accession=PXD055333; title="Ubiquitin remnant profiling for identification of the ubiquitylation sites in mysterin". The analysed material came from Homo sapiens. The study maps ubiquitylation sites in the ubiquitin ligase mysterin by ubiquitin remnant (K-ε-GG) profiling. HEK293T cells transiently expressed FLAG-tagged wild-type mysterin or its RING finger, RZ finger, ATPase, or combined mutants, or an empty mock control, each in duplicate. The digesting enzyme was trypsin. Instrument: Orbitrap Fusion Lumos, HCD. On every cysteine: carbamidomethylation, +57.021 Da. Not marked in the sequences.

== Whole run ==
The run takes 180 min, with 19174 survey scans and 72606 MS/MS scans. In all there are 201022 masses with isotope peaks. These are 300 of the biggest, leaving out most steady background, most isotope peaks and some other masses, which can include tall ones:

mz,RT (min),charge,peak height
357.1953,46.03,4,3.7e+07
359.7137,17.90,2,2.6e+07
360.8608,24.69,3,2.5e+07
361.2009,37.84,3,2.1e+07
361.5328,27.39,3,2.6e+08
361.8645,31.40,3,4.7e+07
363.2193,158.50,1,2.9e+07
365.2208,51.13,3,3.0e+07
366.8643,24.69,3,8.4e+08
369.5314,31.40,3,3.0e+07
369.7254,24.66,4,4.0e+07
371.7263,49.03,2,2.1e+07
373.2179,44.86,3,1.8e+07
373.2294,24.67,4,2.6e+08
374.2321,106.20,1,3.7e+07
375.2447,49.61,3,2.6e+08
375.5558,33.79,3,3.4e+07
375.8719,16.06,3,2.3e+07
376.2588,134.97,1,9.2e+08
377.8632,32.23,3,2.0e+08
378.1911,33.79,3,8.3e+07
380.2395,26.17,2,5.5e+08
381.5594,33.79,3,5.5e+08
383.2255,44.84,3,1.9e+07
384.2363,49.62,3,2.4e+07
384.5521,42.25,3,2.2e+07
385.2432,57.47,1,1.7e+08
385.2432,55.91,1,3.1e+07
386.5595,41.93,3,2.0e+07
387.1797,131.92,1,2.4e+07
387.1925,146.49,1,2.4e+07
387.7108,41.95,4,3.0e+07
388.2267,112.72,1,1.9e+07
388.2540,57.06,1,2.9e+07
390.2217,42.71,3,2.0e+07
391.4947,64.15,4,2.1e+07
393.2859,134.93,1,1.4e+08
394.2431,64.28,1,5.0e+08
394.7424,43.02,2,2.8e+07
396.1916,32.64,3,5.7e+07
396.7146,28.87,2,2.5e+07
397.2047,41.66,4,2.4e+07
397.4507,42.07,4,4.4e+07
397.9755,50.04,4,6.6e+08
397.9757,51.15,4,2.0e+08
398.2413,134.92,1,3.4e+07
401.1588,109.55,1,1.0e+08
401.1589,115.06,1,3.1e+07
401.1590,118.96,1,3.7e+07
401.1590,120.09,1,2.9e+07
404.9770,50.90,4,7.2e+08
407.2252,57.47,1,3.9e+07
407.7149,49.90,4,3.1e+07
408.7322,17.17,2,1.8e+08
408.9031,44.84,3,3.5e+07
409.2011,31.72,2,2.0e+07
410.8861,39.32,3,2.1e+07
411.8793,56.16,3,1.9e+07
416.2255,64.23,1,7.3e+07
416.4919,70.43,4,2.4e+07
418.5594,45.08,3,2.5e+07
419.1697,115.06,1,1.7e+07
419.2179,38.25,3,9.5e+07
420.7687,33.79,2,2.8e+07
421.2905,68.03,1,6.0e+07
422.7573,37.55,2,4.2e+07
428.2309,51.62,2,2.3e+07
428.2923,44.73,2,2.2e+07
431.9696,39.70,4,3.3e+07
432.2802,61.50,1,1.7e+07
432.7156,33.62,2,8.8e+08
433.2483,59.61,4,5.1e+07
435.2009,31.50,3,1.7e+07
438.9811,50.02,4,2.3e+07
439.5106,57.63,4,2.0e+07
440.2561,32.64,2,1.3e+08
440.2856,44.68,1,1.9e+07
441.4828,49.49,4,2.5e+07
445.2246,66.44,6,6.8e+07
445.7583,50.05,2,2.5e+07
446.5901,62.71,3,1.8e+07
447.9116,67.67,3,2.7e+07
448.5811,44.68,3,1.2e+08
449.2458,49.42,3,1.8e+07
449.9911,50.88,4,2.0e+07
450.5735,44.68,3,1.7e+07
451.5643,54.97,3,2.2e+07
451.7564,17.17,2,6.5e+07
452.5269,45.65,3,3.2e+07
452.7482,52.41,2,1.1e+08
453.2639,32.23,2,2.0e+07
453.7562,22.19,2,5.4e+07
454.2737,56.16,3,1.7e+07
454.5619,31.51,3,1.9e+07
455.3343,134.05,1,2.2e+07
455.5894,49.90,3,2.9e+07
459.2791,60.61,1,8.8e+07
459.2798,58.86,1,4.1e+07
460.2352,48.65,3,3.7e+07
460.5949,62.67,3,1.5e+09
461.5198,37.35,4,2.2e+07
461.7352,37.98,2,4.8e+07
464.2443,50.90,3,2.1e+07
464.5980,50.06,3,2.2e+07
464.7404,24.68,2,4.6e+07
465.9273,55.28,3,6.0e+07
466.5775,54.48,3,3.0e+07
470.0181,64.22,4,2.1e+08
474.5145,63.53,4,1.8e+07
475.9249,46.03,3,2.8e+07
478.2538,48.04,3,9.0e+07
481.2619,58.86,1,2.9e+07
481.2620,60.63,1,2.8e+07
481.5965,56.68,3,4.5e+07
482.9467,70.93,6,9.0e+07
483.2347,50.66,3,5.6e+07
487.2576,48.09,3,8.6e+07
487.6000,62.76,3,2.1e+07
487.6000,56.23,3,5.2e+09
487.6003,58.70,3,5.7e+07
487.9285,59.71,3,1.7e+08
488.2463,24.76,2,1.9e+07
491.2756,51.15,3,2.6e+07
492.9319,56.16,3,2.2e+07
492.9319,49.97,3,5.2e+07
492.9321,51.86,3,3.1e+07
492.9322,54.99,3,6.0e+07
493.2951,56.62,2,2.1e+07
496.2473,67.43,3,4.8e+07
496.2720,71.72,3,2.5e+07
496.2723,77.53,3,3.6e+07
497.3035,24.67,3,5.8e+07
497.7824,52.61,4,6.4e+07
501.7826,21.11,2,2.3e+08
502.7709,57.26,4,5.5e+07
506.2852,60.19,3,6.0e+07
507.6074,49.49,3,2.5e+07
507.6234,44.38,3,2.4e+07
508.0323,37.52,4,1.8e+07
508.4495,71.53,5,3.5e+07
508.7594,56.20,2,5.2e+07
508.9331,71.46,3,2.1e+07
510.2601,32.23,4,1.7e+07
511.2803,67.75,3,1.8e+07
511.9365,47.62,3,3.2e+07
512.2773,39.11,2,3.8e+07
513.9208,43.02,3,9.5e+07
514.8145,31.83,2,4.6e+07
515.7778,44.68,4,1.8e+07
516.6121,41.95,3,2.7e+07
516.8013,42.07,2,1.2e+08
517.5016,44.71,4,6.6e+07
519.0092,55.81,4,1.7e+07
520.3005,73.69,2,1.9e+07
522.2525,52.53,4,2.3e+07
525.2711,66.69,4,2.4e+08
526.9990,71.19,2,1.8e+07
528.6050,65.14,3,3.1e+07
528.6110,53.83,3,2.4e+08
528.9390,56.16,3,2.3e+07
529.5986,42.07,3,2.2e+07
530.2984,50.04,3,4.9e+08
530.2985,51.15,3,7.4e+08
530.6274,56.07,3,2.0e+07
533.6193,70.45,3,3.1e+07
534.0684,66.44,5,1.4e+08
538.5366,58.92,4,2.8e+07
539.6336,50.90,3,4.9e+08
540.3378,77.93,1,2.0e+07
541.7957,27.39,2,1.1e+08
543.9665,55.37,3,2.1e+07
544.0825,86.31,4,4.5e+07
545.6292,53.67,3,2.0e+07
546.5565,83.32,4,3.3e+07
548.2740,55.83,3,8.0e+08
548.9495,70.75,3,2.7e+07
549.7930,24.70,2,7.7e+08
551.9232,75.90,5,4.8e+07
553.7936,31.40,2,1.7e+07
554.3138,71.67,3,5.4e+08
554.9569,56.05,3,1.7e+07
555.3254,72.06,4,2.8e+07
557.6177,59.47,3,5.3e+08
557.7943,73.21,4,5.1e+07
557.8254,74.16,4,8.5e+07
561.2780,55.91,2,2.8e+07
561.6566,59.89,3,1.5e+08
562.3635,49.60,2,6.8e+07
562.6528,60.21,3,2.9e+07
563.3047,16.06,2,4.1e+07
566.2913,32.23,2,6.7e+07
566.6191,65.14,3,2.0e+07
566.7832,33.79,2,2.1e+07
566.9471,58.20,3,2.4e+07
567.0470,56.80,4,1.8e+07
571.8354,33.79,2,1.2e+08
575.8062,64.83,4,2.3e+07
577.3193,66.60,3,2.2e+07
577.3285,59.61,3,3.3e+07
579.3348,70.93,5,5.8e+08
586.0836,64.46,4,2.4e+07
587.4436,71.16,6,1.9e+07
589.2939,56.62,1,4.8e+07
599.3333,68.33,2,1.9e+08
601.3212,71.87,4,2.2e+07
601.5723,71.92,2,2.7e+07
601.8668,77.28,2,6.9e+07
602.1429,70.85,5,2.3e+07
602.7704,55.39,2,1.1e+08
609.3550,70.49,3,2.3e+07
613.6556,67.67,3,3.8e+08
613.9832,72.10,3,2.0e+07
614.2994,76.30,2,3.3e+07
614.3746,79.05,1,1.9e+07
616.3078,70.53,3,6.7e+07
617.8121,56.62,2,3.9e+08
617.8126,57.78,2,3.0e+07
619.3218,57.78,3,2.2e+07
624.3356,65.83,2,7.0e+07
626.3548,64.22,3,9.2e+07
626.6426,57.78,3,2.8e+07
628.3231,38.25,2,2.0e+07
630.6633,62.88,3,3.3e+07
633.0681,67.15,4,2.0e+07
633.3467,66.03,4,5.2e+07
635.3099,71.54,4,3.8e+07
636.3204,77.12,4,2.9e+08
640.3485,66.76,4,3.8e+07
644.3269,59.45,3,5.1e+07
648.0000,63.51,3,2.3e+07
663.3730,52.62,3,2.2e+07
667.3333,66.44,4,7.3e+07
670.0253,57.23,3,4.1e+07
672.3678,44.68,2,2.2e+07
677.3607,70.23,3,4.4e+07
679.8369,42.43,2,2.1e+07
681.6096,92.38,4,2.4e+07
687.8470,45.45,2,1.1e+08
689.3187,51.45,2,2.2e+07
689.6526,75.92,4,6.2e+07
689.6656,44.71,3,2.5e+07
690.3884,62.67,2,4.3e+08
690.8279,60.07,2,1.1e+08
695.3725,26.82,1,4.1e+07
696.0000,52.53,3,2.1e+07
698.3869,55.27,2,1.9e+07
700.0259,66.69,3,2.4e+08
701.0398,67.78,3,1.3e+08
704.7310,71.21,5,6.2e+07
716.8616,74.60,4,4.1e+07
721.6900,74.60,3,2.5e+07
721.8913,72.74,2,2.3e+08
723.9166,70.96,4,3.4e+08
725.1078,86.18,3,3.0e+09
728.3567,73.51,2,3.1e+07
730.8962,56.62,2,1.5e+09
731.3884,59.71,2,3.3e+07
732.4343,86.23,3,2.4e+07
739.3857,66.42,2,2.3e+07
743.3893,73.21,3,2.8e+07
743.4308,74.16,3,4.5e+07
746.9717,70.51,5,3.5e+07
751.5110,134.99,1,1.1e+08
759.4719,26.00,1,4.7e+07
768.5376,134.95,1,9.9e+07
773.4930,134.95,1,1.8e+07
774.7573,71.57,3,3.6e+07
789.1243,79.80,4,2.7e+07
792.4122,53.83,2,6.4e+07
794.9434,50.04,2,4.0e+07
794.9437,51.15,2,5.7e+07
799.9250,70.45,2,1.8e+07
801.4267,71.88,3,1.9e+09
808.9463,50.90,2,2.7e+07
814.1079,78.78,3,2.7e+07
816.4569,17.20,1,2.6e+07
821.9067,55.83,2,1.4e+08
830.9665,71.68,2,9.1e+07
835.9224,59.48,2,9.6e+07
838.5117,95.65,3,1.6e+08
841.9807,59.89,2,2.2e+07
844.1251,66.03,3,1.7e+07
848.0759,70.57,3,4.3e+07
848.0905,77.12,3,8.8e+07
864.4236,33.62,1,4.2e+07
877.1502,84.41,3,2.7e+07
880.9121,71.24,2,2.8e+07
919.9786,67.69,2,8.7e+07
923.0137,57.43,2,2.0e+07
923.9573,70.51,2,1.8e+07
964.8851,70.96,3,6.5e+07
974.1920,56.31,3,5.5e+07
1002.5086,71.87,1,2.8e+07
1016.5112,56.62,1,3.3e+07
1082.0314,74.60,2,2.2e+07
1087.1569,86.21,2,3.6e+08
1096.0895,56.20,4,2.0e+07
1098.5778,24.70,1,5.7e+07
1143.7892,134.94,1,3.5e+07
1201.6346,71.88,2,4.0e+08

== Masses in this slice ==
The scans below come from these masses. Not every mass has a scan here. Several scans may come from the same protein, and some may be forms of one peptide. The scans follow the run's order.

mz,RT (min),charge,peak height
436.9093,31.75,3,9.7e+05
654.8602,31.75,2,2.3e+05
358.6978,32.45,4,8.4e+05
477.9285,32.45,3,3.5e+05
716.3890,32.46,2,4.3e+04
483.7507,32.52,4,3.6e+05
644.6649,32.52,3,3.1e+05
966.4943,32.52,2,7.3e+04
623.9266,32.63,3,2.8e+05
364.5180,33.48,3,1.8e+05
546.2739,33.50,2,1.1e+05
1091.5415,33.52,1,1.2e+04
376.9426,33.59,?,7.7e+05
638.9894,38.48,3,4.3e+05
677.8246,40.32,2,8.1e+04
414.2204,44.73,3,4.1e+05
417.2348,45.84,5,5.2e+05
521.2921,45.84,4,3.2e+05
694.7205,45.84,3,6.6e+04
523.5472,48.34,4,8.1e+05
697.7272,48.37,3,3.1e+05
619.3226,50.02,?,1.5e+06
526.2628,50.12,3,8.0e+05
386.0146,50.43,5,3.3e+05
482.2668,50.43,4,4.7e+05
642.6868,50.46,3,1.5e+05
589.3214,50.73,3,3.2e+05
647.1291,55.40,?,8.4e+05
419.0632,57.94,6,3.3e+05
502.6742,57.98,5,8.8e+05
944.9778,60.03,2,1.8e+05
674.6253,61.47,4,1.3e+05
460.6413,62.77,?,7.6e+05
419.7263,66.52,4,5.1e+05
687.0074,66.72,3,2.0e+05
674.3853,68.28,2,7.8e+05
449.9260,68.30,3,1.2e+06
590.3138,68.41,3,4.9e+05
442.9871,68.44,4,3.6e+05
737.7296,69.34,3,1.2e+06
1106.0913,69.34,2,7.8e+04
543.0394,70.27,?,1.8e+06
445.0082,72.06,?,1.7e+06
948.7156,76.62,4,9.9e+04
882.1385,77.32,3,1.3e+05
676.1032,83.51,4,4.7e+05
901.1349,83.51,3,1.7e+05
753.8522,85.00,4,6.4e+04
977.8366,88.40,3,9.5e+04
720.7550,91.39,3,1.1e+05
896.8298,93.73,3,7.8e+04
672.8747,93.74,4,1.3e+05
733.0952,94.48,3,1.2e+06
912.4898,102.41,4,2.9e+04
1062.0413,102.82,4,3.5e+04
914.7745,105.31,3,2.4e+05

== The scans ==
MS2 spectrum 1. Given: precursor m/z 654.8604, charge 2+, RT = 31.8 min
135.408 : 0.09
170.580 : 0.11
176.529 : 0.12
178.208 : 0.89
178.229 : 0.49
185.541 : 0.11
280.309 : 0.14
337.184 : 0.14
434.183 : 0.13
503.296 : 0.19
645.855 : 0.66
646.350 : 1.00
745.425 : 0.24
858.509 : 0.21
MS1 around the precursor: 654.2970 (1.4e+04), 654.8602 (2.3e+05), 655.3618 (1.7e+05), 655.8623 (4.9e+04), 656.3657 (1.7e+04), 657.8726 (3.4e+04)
Matched peaks:
434.183 → b4-NH3
503.296 → y4
645.855 → p-H2O^2
646.350 → p-NH3^2
745.425 → y5
858.509 → y6
Candidate: QGQHIK[GG]QLSR, probability 90%
Source protein: Insulin-like growth factor 2 mRNA-binding protein 3 (IGF2BP3, O00425)

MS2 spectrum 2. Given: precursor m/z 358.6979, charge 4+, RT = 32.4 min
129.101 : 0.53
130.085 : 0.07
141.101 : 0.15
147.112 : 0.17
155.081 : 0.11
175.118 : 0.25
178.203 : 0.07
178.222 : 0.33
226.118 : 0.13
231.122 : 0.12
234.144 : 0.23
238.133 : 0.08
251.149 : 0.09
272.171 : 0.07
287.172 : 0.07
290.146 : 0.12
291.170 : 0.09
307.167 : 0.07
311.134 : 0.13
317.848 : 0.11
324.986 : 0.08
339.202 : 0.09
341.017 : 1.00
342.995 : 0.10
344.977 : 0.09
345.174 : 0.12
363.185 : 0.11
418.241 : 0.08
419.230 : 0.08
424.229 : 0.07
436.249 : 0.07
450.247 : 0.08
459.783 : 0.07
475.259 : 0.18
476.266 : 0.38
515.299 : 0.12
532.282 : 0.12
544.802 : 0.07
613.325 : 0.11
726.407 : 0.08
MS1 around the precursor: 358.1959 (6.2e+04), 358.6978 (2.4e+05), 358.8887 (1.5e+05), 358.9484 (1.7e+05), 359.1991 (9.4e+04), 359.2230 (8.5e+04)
Matched peaks:
129.101 → y1-H2O
130.085 → y1-NH3
147.112 → y1
234.144 → y2
307.167 → y5^2
317.848 → y8^3
339.202 → internal PQL
345.174 → y3-H2O
363.185 → y3
419.230 → y7-NH3^2
476.266 → y4
544.802 → y9^2
613.325 → y5
726.407 → y6
Candidate: TK[GG]HPQLHIESK, probability 99%
Source protein: Casein kinase I isoform epsilon (CSNK1E, P49674) (or a close relative)

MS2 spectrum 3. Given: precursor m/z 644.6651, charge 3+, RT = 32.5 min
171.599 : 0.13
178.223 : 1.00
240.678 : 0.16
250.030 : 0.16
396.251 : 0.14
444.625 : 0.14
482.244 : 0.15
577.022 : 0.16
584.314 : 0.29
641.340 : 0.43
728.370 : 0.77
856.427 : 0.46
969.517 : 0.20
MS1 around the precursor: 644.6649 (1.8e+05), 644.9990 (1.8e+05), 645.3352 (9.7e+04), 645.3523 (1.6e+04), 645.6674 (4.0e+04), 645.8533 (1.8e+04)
Matched peaks:
482.244 → b7^2
584.314 → y5
641.340 → y6
728.370 → y7
856.427 → y8
969.517 → y9
Candidate: QHQQQK[GG]ALQSGPPQSR, probability 90%
Source protein: Insulin-like growth factor 2 mRNA-binding protein 3 (IGF2BP3, O00425)

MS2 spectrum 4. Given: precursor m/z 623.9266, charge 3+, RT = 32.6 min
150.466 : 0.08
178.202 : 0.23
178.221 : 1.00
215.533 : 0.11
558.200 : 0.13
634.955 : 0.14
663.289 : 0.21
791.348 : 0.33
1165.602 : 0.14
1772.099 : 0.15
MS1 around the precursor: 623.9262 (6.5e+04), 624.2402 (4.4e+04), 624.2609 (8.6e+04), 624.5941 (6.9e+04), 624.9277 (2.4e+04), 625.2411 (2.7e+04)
Matched peaks:
663.289 → y6
791.348 → y7
Candidate: STK[GG]CNDMQQSGSCPR, probability 60%
Source protein: RING finger protein unkempt homolog (UNK, Q9C0B0), if the peptide is right

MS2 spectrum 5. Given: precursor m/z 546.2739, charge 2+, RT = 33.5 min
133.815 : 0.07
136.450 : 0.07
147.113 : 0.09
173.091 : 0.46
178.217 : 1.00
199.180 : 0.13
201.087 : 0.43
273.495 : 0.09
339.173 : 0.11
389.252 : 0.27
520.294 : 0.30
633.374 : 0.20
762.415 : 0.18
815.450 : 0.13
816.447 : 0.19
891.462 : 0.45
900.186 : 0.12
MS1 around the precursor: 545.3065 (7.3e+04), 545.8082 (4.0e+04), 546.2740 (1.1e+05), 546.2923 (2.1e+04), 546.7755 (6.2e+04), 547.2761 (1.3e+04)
Matched peaks:
147.113 → y1
173.091 → a2
201.087 → b2
389.252 → y2
520.294 → y3
633.374 → y4
762.415 → y5
891.462 → y6
Candidate: AEEEIMK[GG]K, probability 95%
Source protein: Insulin-like growth factor 2 mRNA-binding protein 3 (IGF2BP3, O00425)

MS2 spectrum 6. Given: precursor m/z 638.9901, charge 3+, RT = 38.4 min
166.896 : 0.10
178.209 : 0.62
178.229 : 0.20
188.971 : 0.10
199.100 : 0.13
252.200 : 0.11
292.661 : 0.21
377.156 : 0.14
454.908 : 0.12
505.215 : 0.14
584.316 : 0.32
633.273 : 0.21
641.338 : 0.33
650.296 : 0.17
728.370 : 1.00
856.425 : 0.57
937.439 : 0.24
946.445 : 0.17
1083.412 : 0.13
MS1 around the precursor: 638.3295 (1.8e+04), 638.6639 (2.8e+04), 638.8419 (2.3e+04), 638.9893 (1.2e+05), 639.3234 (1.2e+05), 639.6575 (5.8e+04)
Compared with scan 3, the neutral mass is about 17.03 Da lighter. Shared peaks include scan 3's y5, y6, y7 and y8.
Matched peaks:
292.661 → y5^2
377.156 → b3
505.215 → b4
584.316 → y5
633.273 → b5
641.338 → y6
728.370 → y7
856.425 → y8
946.445 → b7
Candidate: [Gln->pyro-Glu]-QHQQQK[GG]ALQSGPPQSR, probability 99%
Source protein: Insulin-like growth factor 2 mRNA-binding protein 3 (IGF2BP3, O00425)

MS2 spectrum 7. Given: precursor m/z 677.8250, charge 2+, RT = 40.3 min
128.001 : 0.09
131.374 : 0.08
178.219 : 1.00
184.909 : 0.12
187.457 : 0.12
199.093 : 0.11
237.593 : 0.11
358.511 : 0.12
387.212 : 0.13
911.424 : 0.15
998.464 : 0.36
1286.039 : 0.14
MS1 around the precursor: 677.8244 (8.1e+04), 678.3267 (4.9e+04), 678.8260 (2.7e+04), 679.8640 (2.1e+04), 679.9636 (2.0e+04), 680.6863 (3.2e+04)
Matched peaks:
911.424 → y7
998.464 → y8
Candidate: NK[GG]SLQMNDYK, probability 60%
Source protein: Mediator of RNA polymerase II transcription subunit 23 (MED23, Q9ULK4), if the peptide is right

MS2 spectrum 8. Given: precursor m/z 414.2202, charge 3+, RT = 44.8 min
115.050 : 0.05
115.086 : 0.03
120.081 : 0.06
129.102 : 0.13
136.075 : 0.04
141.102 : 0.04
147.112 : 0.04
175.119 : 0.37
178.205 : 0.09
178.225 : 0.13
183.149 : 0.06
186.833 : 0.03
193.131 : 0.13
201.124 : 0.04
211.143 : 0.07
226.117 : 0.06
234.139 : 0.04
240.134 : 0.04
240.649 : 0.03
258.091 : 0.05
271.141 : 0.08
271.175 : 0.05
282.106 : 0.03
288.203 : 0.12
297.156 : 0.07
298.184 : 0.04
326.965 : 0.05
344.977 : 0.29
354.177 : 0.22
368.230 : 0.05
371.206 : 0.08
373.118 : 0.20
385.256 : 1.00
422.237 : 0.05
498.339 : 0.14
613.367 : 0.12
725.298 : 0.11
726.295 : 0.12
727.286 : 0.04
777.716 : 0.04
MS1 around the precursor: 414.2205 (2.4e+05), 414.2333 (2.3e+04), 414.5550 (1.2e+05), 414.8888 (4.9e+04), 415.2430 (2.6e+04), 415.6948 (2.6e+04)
Matched peaks:
175.119 → y1
183.149 → internal LP-CO
193.131 → y3^2
211.143 → internal LP
226.117 → b3-NH3^2
258.091 → internal PC
271.175 → y2-NH3
288.203 → y2
298.184 → y5-H2O^2
354.177 → b2-NH3
368.230 → y3-NH3
371.206 → b2
373.118 → internal PCD
385.256 → y3
498.339 → y4
613.367 → y5
725.298 → b5-H2O
Candidate: QK[GG]PCDLPLR, probability 99%
Source protein: Insulin-like growth factor 2 mRNA-binding protein 3 (IGF2BP3, O00425)

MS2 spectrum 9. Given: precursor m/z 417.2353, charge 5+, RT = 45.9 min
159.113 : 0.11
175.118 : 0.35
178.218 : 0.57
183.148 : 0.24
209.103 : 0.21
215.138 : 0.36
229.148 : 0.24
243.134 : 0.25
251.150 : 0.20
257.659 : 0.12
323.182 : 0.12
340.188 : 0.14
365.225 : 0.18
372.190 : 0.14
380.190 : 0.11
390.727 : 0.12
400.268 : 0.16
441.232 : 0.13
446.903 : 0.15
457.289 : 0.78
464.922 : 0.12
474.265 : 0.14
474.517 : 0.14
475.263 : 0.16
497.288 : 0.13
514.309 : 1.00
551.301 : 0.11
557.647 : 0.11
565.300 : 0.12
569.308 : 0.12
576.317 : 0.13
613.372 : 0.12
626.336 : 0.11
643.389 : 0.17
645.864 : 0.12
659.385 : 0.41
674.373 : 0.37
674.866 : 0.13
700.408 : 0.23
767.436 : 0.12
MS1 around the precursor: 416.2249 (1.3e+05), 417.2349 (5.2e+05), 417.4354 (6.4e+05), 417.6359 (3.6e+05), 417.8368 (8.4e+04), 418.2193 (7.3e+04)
Matched peaks:
175.118 → y1
215.138 → a2
243.134 → b2
257.659 → y3^2
323.182 → internal HGK
340.188 → internal PIE
380.190 → internal ELH
475.263 → b4-H2O
497.288 → y3-NH3
514.309 → y3
576.317 → y14^3
613.372 → y4
700.408 → y5
Candidate: IELHGKPIEVEHSVPK[GG]R, probability 90%
Source protein: Insulin-like growth factor 2 mRNA-binding protein 3 (IGF2BP3, O00425)

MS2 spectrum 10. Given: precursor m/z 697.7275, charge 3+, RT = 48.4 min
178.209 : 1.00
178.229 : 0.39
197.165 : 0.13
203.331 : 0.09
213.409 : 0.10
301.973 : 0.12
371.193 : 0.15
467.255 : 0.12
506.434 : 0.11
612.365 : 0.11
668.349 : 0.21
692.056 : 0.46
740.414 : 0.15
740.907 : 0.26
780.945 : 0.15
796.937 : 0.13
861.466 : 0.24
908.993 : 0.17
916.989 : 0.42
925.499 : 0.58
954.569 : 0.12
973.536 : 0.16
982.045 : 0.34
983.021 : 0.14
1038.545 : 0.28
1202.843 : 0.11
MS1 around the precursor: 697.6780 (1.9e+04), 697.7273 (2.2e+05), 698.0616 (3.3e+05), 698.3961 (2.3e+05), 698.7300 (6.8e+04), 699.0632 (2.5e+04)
Matched peaks:
371.193 → internal IQE
612.365 → b5
668.349 → y5
692.056 → p-NH3^3
740.414 → y11^2
780.945 → b12^2
796.937 → y12^2
861.466 → y13^2
908.993 → b14^2
916.989 → y14-NH3^2
925.499 → y14^2
954.569 → b8
973.536 → y15-NH3^2
982.045 → y15^2
1038.545 → y7
Candidate: KIQEILTQVK[GG]QHQQQK, probability 95%
Source protein: Insulin-like growth factor 2 mRNA-binding protein 3 (IGF2BP3, O00425)

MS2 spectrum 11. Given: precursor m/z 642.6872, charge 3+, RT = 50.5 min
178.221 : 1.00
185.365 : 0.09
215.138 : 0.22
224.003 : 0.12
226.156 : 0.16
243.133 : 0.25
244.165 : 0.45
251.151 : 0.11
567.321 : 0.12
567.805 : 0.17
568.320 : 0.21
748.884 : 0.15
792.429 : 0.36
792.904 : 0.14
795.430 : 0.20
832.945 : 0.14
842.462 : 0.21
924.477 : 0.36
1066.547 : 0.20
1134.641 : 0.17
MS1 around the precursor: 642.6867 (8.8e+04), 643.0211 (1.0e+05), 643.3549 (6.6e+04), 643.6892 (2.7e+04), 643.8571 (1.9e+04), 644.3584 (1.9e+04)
Matched peaks:
215.138 → a2
243.133 → b2
244.165 → y2
567.321 → y5
567.805 → y10^2
748.884 → b12^2
792.429 → b6
795.430 → y7
832.945 → b14-H2O^2
842.462 → y14^2
924.477 → y8
Candidate: IELHGK[GG]PIEVEHSVPK, probability 90%
Source protein: Insulin-like growth factor 2 mRNA-binding protein 3 (IGF2BP3, O00425)

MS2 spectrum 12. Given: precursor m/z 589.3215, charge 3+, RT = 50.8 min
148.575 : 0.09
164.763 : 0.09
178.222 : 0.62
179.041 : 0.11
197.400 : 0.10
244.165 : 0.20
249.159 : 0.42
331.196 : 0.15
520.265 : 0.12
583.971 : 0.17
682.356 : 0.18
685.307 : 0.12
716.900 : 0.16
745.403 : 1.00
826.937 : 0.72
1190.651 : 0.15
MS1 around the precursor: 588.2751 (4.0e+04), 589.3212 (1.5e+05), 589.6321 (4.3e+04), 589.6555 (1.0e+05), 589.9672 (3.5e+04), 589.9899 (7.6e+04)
Matched peaks:
244.165 → y2
249.159 → a2
331.196 → y3
716.900 → y11^2
745.403 → y12^2
826.937 → y13^2
1190.651 → y10
Candidate: IYGK[GG]IKEENFVSPK, probability 80%; alternatively IYGKIK[GG]EENFVSPK, probability 10%
Source protein: Insulin-like growth factor 2 mRNA-binding protein 3 (IGF2BP3, O00425)

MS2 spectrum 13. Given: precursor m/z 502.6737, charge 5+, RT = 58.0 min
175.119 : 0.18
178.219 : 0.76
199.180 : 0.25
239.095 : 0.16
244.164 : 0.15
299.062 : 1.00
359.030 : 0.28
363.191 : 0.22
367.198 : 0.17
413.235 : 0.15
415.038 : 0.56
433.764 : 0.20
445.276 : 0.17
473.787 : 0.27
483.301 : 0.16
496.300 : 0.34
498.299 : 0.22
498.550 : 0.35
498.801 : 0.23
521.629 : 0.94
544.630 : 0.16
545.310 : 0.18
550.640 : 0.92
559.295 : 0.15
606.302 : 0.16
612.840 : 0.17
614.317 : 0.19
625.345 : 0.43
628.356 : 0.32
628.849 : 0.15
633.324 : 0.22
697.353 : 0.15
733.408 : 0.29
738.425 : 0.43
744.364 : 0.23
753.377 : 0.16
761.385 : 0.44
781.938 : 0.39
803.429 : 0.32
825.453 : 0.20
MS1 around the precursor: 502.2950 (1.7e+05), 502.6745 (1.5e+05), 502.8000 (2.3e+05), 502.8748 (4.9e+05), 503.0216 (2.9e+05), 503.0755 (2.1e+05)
Matched peaks:
175.119 → y1
433.764 → y7^2
483.301 → y8^2
496.300 → y4
521.629 → y12^3
550.640 → y13^3
614.317 → b5
625.345 → y5
697.353 → internal PK[GG]EEV
733.408 → y11^2
738.425 → y6
744.364 → b6-NH3
761.385 → b6
781.938 → y12^2
825.453 → y13^2
Candidate: IKEENFVSPK[GG]EEVKLEAHIR, probability 98%
Source protein: Insulin-like growth factor 2 mRNA-binding protein 3 (IGF2BP3, O00425)

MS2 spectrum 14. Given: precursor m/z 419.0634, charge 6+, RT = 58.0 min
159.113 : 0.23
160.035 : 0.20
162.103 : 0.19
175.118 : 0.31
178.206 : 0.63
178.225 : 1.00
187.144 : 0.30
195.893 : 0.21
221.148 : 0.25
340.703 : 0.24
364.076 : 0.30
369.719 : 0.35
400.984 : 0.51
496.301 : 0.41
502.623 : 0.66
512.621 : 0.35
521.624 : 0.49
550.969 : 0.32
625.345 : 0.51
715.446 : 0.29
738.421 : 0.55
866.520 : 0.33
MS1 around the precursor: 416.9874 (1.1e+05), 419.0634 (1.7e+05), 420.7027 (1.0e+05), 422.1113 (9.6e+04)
The same neutral mass as scan 13, in a different charge state and at about the same time. A modification may sit on another residue here, which would move the fragments between the two sites. Recurring here: that scan's y1, y4, y5 and y6.
Matched peaks:
175.118 → y1
369.719 → y6^2
496.301 → y4
512.621 → y13^3
625.345 → y5
738.421 → y6
866.520 → y7
Candidate: IK[GG]EENFVSPKEEVKLEAHIR, probability 60%; alternatively IKEENFVSPK[GG]EEVKLEAHIR, probability 25%
Source protein: Insulin-like growth factor 2 mRNA-binding protein 3 (IGF2BP3, O00425)

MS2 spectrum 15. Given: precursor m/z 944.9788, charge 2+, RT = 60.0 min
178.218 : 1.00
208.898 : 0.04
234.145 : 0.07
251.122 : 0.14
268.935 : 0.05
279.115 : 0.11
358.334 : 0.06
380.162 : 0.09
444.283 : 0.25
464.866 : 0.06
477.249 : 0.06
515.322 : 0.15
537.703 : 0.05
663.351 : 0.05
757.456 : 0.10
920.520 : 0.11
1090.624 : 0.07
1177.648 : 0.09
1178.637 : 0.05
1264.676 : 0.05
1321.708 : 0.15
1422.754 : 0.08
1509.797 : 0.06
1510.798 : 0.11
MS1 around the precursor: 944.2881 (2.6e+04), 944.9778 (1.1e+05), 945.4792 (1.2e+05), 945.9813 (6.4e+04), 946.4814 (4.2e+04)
Matched peaks:
234.145 → y2
251.122 → a2
279.115 → b2
380.162 → b3
444.283 → y4
515.322 → y5
757.456 → y6
920.520 → y7
1090.624 → y9
1177.648 → y10
1264.676 → y11
1321.708 → y12
1422.754 → y13
1509.797 → y14
1510.798 → y14 iso1
Candidate: MFTSTGSSGLYK[GG]APLSK, probability 99%
Source protein: Ubiquitin-associated domain-containing protein 2 (UBAC2, Q8NBM4)

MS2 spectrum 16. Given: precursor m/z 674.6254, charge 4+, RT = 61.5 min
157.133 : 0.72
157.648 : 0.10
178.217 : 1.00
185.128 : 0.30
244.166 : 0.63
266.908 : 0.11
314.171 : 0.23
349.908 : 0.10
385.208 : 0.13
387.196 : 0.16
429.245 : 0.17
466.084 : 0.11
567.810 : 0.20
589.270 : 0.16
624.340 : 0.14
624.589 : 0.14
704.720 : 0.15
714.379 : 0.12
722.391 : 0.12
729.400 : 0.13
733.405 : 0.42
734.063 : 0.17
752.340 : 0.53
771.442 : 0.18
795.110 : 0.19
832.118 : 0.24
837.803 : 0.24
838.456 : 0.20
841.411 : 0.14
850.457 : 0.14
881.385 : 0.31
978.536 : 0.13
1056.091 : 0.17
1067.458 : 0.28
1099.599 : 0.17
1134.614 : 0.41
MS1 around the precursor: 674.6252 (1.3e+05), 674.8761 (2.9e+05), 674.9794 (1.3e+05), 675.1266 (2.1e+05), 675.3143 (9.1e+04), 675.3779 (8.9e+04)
Matched peaks:
157.133 → a2
185.128 → b2
244.166 → y2
314.171 → b3
385.208 → b4
387.196 → internal SGK[GG]
567.810 → y10^2
624.340 → b7-H2O
733.405 → y19^3
850.457 → b23^3
1056.091 → y18^2
1099.599 → y19^2
1134.614 → y10
Candidate: AIEALSGK[GG]IELHGKPIEVEHSVPK, probability 60%; alternatively AIEALSGKIELHGK[GG]PIEVEHSVPK, probability 25%
Source protein: Insulin-like growth factor 2 mRNA-binding protein 3 (IGF2BP3, O00425)

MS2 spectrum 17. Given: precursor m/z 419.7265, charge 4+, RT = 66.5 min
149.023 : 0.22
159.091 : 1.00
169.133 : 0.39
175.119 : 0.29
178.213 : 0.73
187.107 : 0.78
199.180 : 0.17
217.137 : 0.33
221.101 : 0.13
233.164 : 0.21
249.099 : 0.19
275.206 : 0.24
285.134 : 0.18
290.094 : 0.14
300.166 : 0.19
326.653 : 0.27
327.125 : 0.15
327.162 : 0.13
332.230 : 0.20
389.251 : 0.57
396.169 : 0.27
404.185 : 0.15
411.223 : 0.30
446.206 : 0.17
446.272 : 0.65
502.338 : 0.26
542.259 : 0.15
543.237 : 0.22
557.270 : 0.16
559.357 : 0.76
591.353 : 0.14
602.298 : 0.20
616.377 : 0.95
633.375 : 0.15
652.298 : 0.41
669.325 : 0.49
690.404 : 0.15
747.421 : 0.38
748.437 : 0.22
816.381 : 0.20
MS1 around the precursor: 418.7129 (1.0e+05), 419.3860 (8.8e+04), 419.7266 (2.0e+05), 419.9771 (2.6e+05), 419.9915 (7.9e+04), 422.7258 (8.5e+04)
Matched peaks:
187.107 → a2
300.166 → internal GK[GG]
326.653 → b6-NH3^2
389.251 → y2
446.272 → y3
559.357 → y4
616.377 → y5
652.298 → b6-NH3
669.325 → b6
747.421 → y6
816.381 → b7
Candidate: DVKPDNFLMGLGK[GG]K, probability 95%
Source protein: Casein kinase I isoform epsilon (CSNK1E, P49674) (or a close relative)

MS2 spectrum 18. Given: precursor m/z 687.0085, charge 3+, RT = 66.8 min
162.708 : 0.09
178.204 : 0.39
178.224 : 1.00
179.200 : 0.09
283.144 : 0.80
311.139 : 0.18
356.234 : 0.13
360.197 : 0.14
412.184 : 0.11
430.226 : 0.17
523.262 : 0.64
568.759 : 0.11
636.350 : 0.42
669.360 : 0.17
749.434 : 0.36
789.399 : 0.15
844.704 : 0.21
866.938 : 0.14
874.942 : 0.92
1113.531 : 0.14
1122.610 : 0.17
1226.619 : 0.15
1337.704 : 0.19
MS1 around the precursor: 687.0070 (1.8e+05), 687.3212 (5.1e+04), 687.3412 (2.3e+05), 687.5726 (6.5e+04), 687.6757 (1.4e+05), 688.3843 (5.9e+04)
Matched peaks:
283.144 → a2
311.139 → b2
360.197 → y3
412.184 → internal PGQE
523.262 → y4
636.350 → y5
669.360 → y10^2
749.434 → y6
789.399 → y12-NH3^2
874.942 → y14^2
1122.610 → y8
1337.704 → y10
Candidate: YFPGQESQMK[GG]LIYQGR, probability 90%
Source protein: Transmembrane and ubiquitin-like domain-containing protein 2 (TMUB2, Q71RG4)

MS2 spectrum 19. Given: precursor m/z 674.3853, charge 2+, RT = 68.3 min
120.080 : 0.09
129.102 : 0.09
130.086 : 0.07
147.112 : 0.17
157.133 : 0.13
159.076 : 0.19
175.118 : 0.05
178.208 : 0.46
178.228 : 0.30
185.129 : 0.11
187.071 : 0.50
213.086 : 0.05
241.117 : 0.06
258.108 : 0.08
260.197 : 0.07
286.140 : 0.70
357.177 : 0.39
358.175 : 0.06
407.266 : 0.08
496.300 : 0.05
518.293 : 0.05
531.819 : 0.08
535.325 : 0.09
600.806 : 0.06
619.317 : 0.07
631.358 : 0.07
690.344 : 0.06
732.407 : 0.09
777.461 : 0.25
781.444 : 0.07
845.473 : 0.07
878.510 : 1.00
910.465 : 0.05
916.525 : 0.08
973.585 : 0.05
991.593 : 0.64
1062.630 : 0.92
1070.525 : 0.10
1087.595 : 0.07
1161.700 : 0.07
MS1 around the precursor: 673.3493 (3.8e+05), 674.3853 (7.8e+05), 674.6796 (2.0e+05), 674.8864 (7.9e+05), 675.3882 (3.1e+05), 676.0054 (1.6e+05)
Matched peaks:
120.080 → imm. F
129.102 → y1-H2O
130.086 → y1-NH3
147.112 → y1
157.133 → internal AI-CO
159.076 → a2
185.129 → internal AI
187.071 → b2
260.197 → y2
286.140 → b3
357.177 → b4
407.266 → y3
496.300 → y7^2
518.293 → y4-NH3
531.819 → y8^2
535.325 → y4
619.317 → internal TK[GG]QF
631.358 → internal K[GG]QFL
777.461 → y5
878.510 → y6
973.585 → y7-H2O
991.593 → y7
1062.630 → y8
1161.700 → y9
Candidate: DAVAITK[GG]QFLK, probability 99%
Source protein: Vacuolar protein sorting-associated protein 45 (VPS45, Q9NRW7)

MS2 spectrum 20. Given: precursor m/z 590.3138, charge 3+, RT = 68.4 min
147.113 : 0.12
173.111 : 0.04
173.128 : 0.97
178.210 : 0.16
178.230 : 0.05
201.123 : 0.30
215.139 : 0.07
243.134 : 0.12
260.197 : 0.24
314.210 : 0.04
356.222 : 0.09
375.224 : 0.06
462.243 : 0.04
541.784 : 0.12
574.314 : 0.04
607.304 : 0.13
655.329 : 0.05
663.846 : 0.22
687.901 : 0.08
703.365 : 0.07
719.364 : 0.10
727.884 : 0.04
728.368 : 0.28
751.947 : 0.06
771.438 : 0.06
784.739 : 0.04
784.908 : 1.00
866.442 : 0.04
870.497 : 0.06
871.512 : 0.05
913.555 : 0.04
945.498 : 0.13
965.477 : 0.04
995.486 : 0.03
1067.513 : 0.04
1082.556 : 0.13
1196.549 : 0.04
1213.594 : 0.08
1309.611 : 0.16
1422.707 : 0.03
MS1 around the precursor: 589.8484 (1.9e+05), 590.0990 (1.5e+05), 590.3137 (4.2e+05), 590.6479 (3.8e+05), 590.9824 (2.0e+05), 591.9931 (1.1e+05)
Matched peaks:
147.113 → y1
173.128 → a2
201.123 → b2
215.139 → internal LE-CO
243.134 → internal LE
260.197 → y2
314.210 → b3
375.224 → y3
541.784 → y8^2
574.314 → y5
607.304 → y9^2
655.329 → y10-NH3^2
663.846 → y10^2
703.365 → y6
719.364 → y11-H2O^2
728.368 → y11^2
784.908 → y12^2
945.498 → y7
1082.556 → y8
1213.594 → y9
Candidate: SILEIMHK[GG]EAQDIK, probability 99%
Source protein: Insulin-like growth factor 2 mRNA-binding protein 3 (IGF2BP3, O00425)

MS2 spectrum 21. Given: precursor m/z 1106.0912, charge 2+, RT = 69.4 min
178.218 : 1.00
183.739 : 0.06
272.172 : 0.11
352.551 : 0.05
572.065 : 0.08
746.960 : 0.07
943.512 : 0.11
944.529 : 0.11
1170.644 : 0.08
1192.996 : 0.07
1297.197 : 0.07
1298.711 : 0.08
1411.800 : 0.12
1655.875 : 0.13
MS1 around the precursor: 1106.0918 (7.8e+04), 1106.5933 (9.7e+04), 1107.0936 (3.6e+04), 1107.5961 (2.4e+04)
Matched peaks:
272.172 → y2
943.512 → y9
1170.644 → y11
1298.711 → y12
1411.800 → y13
Candidate: GGK[GG]TVNELQNLSSAEVVVPR, probability 90%
Source protein: Insulin-like growth factor 2 mRNA-binding protein 3 (IGF2BP3, O00425)

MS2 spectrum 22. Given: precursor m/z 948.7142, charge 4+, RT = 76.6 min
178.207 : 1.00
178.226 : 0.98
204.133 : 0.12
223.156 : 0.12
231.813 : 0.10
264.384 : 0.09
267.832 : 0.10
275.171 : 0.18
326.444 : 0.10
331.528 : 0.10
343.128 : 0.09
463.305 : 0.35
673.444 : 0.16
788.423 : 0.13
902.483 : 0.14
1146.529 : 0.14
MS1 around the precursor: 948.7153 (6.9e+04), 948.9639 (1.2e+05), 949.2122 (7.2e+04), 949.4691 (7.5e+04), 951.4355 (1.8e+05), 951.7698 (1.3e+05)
Matched peaks:
204.133 → y2
223.156 → a2
275.171 → y3
463.305 → b4
673.444 → b6
788.423 → y8
902.483 → y9
1146.529 → y11
Candidate: HLVLPIALNK[GG]EGDEVGTGITDDNEDENSANQIAGK as its M+1 isotope, probability 55%
Source protein: Integrator complex subunit 14 (INTS14, Q96SY0), if the peptide is right

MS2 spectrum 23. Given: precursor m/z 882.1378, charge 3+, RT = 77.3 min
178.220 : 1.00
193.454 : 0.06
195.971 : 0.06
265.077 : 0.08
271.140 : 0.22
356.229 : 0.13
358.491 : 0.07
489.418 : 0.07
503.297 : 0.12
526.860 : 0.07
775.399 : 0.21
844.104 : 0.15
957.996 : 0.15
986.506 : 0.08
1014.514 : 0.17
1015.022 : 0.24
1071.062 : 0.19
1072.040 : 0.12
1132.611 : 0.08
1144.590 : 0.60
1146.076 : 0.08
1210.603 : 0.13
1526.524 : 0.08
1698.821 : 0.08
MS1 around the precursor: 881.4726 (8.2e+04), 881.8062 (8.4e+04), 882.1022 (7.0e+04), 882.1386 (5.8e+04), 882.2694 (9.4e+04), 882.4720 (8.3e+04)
Matched peaks:
356.229 → b2
503.297 → b3
844.104 → y22^3
1014.514 → y19^2
1015.022 → y19^2 iso1
1071.062 → y20^2
1144.590 → y21^2
Candidate: LK[GG]FLNDTEELAVARPEDTVGALK as its M+1 isotope, probability 60%
Source protein: Transmembrane and ubiquitin-like domain-containing protein 2 (TMUB2, Q71RG4), if the peptide is right

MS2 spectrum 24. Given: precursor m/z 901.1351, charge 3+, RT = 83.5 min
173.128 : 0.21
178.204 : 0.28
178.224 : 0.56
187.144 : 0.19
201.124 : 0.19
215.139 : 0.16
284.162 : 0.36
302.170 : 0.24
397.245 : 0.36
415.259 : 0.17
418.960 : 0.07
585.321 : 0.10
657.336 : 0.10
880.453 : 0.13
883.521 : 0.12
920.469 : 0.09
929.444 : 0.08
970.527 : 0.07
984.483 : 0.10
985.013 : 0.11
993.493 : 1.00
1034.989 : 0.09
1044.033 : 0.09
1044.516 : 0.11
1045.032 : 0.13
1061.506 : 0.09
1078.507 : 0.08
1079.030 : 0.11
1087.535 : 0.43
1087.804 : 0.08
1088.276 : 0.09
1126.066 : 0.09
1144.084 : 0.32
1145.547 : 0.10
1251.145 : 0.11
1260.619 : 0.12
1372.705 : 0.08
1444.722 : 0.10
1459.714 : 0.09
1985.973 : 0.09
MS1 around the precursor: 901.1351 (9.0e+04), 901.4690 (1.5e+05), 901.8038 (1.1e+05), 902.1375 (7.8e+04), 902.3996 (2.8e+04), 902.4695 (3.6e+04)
Matched peaks:
173.128 → a2
187.144 → internal IT-CO
201.124 → b2
215.139 → internal IT
284.162 → b3-H2O
302.170 → b3
397.245 → b4-H2O
415.259 → b4
657.336 → y5
880.453 → y15^2
883.521 → y7
970.527 → y8
984.483 → y17-H2O^2
993.493 → y17^2
1044.033 → y18^2
1078.507 → y19-H2O^2
1079.030 → b20-NH3^2
1087.535 → b20^2
1144.084 → b21^2
1251.145 → y22^2
1372.705 → y10
1985.973 → y17
Candidate: SITILSTPEGTSAACK[GG]SILEIMHK, probability 99%
Source protein: Insulin-like growth factor 2 mRNA-binding protein 3 (IGF2BP3, O00425)

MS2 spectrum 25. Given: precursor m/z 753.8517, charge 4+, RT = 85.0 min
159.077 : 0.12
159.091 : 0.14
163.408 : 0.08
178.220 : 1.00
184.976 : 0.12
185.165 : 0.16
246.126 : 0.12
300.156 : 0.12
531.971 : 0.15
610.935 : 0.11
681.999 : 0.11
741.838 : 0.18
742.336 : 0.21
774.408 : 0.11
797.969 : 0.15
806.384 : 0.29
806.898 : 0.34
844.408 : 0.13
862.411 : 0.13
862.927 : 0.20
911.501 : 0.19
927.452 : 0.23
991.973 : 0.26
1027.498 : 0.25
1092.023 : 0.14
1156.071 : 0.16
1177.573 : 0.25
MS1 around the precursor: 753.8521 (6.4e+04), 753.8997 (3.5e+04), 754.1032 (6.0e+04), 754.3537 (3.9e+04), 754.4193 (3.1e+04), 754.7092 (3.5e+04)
Matched peaks:
159.077 → a2
300.156 → b3
774.408 → y5
806.384 → y12^2
862.927 → y13^2
927.452 → y14^2
991.973 → y15^2
1027.498 → y16^2
Candidate: DALECLEQAEEIIQQEHSDK[GG]EEVR, probability 90%
Source protein: Interferon-induced protein with tetratricopeptide repeats 5 (IFIT5, Q13325)

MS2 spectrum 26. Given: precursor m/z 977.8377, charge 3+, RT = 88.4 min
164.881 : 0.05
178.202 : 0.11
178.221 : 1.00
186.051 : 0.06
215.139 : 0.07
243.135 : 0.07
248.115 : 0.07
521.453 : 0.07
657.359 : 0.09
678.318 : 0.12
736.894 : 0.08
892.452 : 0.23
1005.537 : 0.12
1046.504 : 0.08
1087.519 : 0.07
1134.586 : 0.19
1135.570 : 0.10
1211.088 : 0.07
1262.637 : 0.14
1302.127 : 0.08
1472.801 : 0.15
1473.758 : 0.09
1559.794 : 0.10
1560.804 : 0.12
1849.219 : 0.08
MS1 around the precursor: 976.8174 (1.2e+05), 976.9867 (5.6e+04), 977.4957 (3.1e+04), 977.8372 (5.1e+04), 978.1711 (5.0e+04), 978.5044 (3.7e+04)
Matched peaks:
215.139 → a2
243.135 → b2
678.318 → y5
736.894 → y12^2
892.452 → y7
1005.537 → y8
1134.586 → y9
1262.637 → y10
1472.801 → y12
1559.794 → y13
1560.804 → y13 iso1
Candidate: IEQDTDTK[GG]ITISPLQELTLYNPER, probability 90%
Source protein: Insulin-like growth factor 2 mRNA-binding protein 3 (IGF2BP3, O00425)

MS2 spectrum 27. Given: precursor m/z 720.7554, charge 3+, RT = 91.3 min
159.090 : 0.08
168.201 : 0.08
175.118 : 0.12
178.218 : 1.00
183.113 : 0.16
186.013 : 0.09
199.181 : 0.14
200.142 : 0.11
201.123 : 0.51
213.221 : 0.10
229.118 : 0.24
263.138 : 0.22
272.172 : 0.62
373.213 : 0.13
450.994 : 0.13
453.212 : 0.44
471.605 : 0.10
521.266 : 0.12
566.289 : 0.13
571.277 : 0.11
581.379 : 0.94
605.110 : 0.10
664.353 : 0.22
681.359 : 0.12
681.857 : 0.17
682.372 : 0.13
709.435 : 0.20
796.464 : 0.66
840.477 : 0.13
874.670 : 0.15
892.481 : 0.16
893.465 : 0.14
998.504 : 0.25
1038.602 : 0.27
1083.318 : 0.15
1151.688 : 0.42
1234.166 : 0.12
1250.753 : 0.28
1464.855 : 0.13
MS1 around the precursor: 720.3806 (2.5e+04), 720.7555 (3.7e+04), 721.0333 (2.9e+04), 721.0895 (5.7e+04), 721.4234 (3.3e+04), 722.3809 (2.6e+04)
Matched peaks:
175.118 → y1
201.123 → a2
229.118 → b2
272.172 → y2
453.212 → b5-H2O
566.289 → b6-H2O
581.379 → y5
709.435 → y6
796.464 → y7
892.481 → b9-H2O
893.465 → b9-NH3
1038.602 → y8
1151.688 → y9
1250.753 → y10
Candidate: EVGNALLNVVLK[GG]SQPLVPR, probability 99%
Source protein: Mediator of RNA polymerase II transcription subunit 23 (MED23, Q9ULK4)

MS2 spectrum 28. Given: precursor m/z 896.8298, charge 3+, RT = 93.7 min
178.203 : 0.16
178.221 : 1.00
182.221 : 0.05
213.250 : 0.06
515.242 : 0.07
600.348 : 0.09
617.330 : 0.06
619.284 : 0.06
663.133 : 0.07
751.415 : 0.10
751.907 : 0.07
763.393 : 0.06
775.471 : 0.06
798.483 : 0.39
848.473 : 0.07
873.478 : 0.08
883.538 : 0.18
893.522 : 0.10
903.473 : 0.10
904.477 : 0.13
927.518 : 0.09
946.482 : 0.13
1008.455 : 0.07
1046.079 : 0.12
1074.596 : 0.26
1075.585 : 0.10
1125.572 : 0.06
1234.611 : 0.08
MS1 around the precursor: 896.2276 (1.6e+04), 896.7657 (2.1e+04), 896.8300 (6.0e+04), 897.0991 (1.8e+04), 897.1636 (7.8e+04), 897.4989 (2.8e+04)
Matched peaks:
600.348 → b4
798.483 → y7
883.538 → b7
903.473 → y15^2
927.518 → y8
1074.596 → y9
Candidate: FPLK[GG]GLLPYDKDLFEPQTALLR, probability 90%
Source protein: Mediator of RNA polymerase II transcription subunit 23 (MED23, Q9ULK4)

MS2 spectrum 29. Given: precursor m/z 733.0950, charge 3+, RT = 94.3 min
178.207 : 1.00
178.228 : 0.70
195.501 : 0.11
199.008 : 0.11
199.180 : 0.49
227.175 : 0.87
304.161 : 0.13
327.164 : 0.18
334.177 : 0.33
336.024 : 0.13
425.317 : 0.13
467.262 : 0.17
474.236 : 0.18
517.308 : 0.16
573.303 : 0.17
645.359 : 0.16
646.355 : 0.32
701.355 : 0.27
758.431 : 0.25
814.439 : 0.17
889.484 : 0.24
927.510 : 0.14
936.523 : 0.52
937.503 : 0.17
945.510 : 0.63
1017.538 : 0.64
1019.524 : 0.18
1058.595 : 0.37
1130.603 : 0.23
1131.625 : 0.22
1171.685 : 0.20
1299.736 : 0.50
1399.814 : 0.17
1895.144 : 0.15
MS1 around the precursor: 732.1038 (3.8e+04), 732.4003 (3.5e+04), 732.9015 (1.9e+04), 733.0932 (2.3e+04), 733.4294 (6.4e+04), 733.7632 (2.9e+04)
Matched peaks:
199.180 → a2
227.175 → b2
327.164 → internal PTQ
474.236 → internal PTQF
517.308 → y5
573.303 → internal PTQFV
646.355 → y6
936.523 → y17^2
945.510 → y8
1058.595 → y9
1171.685 → y10
1299.736 → y12
Candidate: LLVPTQFVGAIIGK[GG]EGATIR, probability 90%
Source protein: Insulin-like growth factor 2 mRNA-binding protein 3 (IGF2BP3, O00425)

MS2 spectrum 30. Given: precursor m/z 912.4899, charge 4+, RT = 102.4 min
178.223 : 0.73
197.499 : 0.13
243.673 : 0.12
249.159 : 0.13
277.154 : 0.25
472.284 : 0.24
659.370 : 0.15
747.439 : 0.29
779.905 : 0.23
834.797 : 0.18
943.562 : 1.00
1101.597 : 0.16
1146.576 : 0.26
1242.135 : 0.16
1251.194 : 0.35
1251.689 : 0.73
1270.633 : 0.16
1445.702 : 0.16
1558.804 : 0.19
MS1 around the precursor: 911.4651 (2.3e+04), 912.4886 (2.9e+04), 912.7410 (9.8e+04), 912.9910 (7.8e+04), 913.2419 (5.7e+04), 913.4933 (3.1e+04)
Matched peaks:
249.159 → a2
277.154 → b2
472.284 → y9^2
747.439 → y7
943.562 → y9
1146.576 → b11
1251.194 → y22^2
1251.689 → y22^2 iso1
1445.702 → b14
1558.804 → b15
Candidate: LYIGNLSENAAPSDLESIFKDAK[GG]IPVSGPFLVK, probability 35%; alternatively LYIGNLSENAAPSDLESIFK[GG]DAKIPVSGPFLVK, probability 25%
Source protein: Insulin-like growth factor 2 mRNA-binding protein 3 (IGF2BP3, O00425), if the peptide is right

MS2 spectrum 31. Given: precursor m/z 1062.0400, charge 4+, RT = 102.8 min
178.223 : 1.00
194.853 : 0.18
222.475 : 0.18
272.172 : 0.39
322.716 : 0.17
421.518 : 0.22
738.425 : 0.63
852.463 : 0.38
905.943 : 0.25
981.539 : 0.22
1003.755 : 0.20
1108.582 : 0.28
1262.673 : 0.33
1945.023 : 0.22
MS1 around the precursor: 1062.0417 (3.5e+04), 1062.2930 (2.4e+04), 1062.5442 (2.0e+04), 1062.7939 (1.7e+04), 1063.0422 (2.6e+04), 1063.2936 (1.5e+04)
Matched peaks:
272.172 → y2
738.425 → y6
852.463 → y7
1108.582 → y9
1262.673 → y21^2
Candidate: QALDKLN[Deamidated]GFQLENFTLK[GG]VAYIPDEMAAQQNPLQQPR as its M+1 isotope, probability 45%; alternatively QALDKLNGFQLEN[Deamidated]FTLK[GG]VAYIPDEMAAQQNPLQQPR as its M+1 isotope, probability 10%
Source protein: Insulin-like growth factor 2 mRNA-binding protein 3 (IGF2BP3, O00425), if the peptide is right

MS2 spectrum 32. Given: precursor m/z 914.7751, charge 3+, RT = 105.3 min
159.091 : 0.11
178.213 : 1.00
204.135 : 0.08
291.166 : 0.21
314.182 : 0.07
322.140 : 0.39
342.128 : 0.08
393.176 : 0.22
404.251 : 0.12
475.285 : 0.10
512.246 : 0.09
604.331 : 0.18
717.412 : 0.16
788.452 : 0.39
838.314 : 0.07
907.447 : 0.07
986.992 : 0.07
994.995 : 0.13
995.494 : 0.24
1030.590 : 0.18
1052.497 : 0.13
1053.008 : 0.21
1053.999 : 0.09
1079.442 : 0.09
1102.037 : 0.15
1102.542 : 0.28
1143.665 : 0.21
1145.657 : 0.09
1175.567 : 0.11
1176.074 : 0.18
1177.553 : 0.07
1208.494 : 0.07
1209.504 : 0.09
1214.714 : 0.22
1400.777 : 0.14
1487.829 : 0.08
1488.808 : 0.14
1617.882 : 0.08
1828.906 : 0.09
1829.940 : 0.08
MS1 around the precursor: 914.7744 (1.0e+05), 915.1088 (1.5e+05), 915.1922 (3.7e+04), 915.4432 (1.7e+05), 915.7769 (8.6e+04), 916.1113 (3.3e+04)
Matched peaks:
159.091 → imm. W
204.135 → y2
291.166 → y3
314.182 → internal K[GG]A
322.140 → b3
342.128 → internal PDE
393.176 → b4
404.251 → y4
475.285 → y5
604.331 → y6
717.412 → y7
788.452 → y8
994.995 → y17^2
995.494 → y17^2 iso1
1030.590 → y9
1052.497 → y18^2
1102.037 → y19^2
1102.542 → y19^2 iso1
1143.665 → y10
1175.567 → y20^2
1176.074 → y20^2 iso1
1214.714 → y11
1400.777 → y12
1487.829 → y13
Candidate: TGYAFVDCPDESWALK[GG]AIEALSGK, probability 99%
Source protein: Insulin-like growth factor 2 mRNA-binding protein 3 (IGF2BP3, O00425)

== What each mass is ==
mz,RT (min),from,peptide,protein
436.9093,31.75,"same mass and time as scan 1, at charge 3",QGQHIK[GG]QLSR,IGF2BP3
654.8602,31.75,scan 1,QGQHIK[GG]QLSR,IGF2BP3
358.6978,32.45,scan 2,TK[GG]HPQLHIESK,CSNK1E (or a close relative)
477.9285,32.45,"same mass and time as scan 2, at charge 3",TK[GG]HPQLHIESK,CSNK1E (or a close relative)
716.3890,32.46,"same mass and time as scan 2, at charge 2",TK[GG]HPQLHIESK,CSNK1E (or a close relative)
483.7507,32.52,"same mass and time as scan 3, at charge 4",QHQQQK[GG]ALQSGPPQSR,IGF2BP3
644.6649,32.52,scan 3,QHQQQK[GG]ALQSGPPQSR,IGF2BP3
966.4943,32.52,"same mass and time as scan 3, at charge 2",QHQQQK[GG]ALQSGPPQSR,IGF2BP3
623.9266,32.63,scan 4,STK[GG]CNDMQQSGSCPR (uncertain),"UNK, if the peptide is right"
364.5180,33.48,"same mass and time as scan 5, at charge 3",AEEEIMK[GG]K,IGF2BP3
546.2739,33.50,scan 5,AEEEIMK[GG]K,IGF2BP3
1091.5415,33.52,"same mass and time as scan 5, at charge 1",AEEEIMK[GG]K,IGF2BP3
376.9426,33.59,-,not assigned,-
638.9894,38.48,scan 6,[Gln->pyro-Glu]-QHQQQK[GG]ALQSGPPQSR,IGF2BP3
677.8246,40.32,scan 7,NK[GG]SLQMNDYK (uncertain),"MED23, if the peptide is right"
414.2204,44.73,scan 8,QK[GG]PCDLPLR,IGF2BP3
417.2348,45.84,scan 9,IELHGKPIEVEHSVPK[GG]R,IGF2BP3
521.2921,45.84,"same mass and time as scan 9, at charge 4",IELHGKPIEVEHSVPK[GG]R,IGF2BP3
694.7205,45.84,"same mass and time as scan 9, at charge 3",IELHGKPIEVEHSVPK[GG]R,IGF2BP3
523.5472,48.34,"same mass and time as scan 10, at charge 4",KIQEILTQVK[GG]QHQQQK,IGF2BP3
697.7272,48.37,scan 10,KIQEILTQVK[GG]QHQQQK,IGF2BP3
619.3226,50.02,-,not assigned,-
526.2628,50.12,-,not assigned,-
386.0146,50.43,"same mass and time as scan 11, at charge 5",IELHGK[GG]PIEVEHSVPK,IGF2BP3
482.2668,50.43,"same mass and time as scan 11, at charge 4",IELHGK[GG]PIEVEHSVPK,IGF2BP3
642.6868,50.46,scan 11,IELHGK[GG]PIEVEHSVPK,IGF2BP3
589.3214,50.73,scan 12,IYGK[GG]IKEENFVSPK (site uncertain),IGF2BP3
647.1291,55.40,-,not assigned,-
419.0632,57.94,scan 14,IK[GG]EENFVSPKEEVKLEAHIR (site uncertain),IGF2BP3
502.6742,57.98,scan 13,IKEENFVSPK[GG]EEVKLEAHIR,IGF2BP3
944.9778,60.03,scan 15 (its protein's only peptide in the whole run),MFTSTGSSGLYK[GG]APLSK,UBAC2 (rests on one peptide)
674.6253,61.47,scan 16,AIEALSGK[GG]IELHGKPIEVEHSVPK (site uncertain),IGF2BP3
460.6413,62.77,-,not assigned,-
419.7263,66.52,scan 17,DVKPDNFLMGLGK[GG]K,CSNK1E (or a close relative)
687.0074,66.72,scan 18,YFPGQESQMK[GG]LIYQGR,TMUB2
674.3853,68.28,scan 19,DAVAITK[GG]QFLK,VPS45
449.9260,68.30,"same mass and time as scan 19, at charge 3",DAVAITK[GG]QFLK,VPS45
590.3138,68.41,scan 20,SILEIMHK[GG]EAQDIK,IGF2BP3
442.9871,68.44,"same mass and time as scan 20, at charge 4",SILEIMHK[GG]EAQDIK,IGF2BP3
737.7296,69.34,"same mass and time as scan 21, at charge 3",GGK[GG]TVNELQNLSSAEVVVPR,IGF2BP3
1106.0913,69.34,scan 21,GGK[GG]TVNELQNLSSAEVVVPR,IGF2BP3
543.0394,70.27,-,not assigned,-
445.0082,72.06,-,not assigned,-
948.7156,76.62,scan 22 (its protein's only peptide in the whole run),HLVLPIALNK[GG]EGDEVGTGITDDNEDENSANQIAGK as its M+1 isotope (uncertain),"INTS14, if the peptide is right (rests on one peptide)"
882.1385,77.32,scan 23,LK[GG]FLNDTEELAVARPEDTVGALK as its M+1 isotope (uncertain),"TMUB2, if the peptide is right"
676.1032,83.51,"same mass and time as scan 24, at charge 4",SITILSTPEGTSAACK[GG]SILEIMHK,IGF2BP3
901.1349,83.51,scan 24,SITILSTPEGTSAACK[GG]SILEIMHK,IGF2BP3
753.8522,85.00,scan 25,DALECLEQAEEIIQQEHSDK[GG]EEVR,IFIT5
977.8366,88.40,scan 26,IEQDTDTK[GG]ITISPLQELTLYNPER,IGF2BP3
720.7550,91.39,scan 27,EVGNALLNVVLK[GG]SQPLVPR,MED23
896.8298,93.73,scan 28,FPLK[GG]GLLPYDKDLFEPQTALLR,MED23
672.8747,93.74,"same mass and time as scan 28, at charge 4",FPLK[GG]GLLPYDKDLFEPQTALLR,MED23
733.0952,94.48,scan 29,LLVPTQFVGAIIGK[GG]EGATIR,IGF2BP3
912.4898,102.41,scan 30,LYIGNLSENAAPSDLESIFKDAK[GG]IPVSGPFLVK (only a guess),"IGF2BP3, if the peptide is right"
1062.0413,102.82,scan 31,QALDKLN[Deamidated]GFQLENFTLK[GG]VAYIPDEMAAQQNPLQQPR as its M+1 isotope (only a guess),"IGF2BP3, if the peptide is right"
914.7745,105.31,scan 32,TGYAFVDCPDESWALK[GG]AIEALSGK,IGF2BP3

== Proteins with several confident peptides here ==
- Scans 1, 3, 5, 6, 8, 9, 10, 11, 12, 13, 14, 16, 20, 21, 24, 26, 29 and 32: 16 peptides of Insulin-like growth factor 2 mRNA-binding protein 3 (IGF2BP3, O00425). These scans cover residues 37-77, 191-219, 243-272, 302-325, 339-346, 424-433, 470-493, 506-525 and 552-577 of its 579 residues. Scans 30 and 31 may belong here too.
- Scans 2 and 17: 2 peptides of Casein kinase I isoform epsilon (CSNK1E, P49674). These scans cover residues 44-54 and 128-141 of its 416 residues. Each could also come from a close relative.
- Scans 27 and 28: 2 peptides of Mediator of RNA polymerase II transcription subunit 23 (MED23, Q9ULK4). These scans cover residues 250-271 and 1121-1139 of its 1368 residues. Scan 7 may belong here too.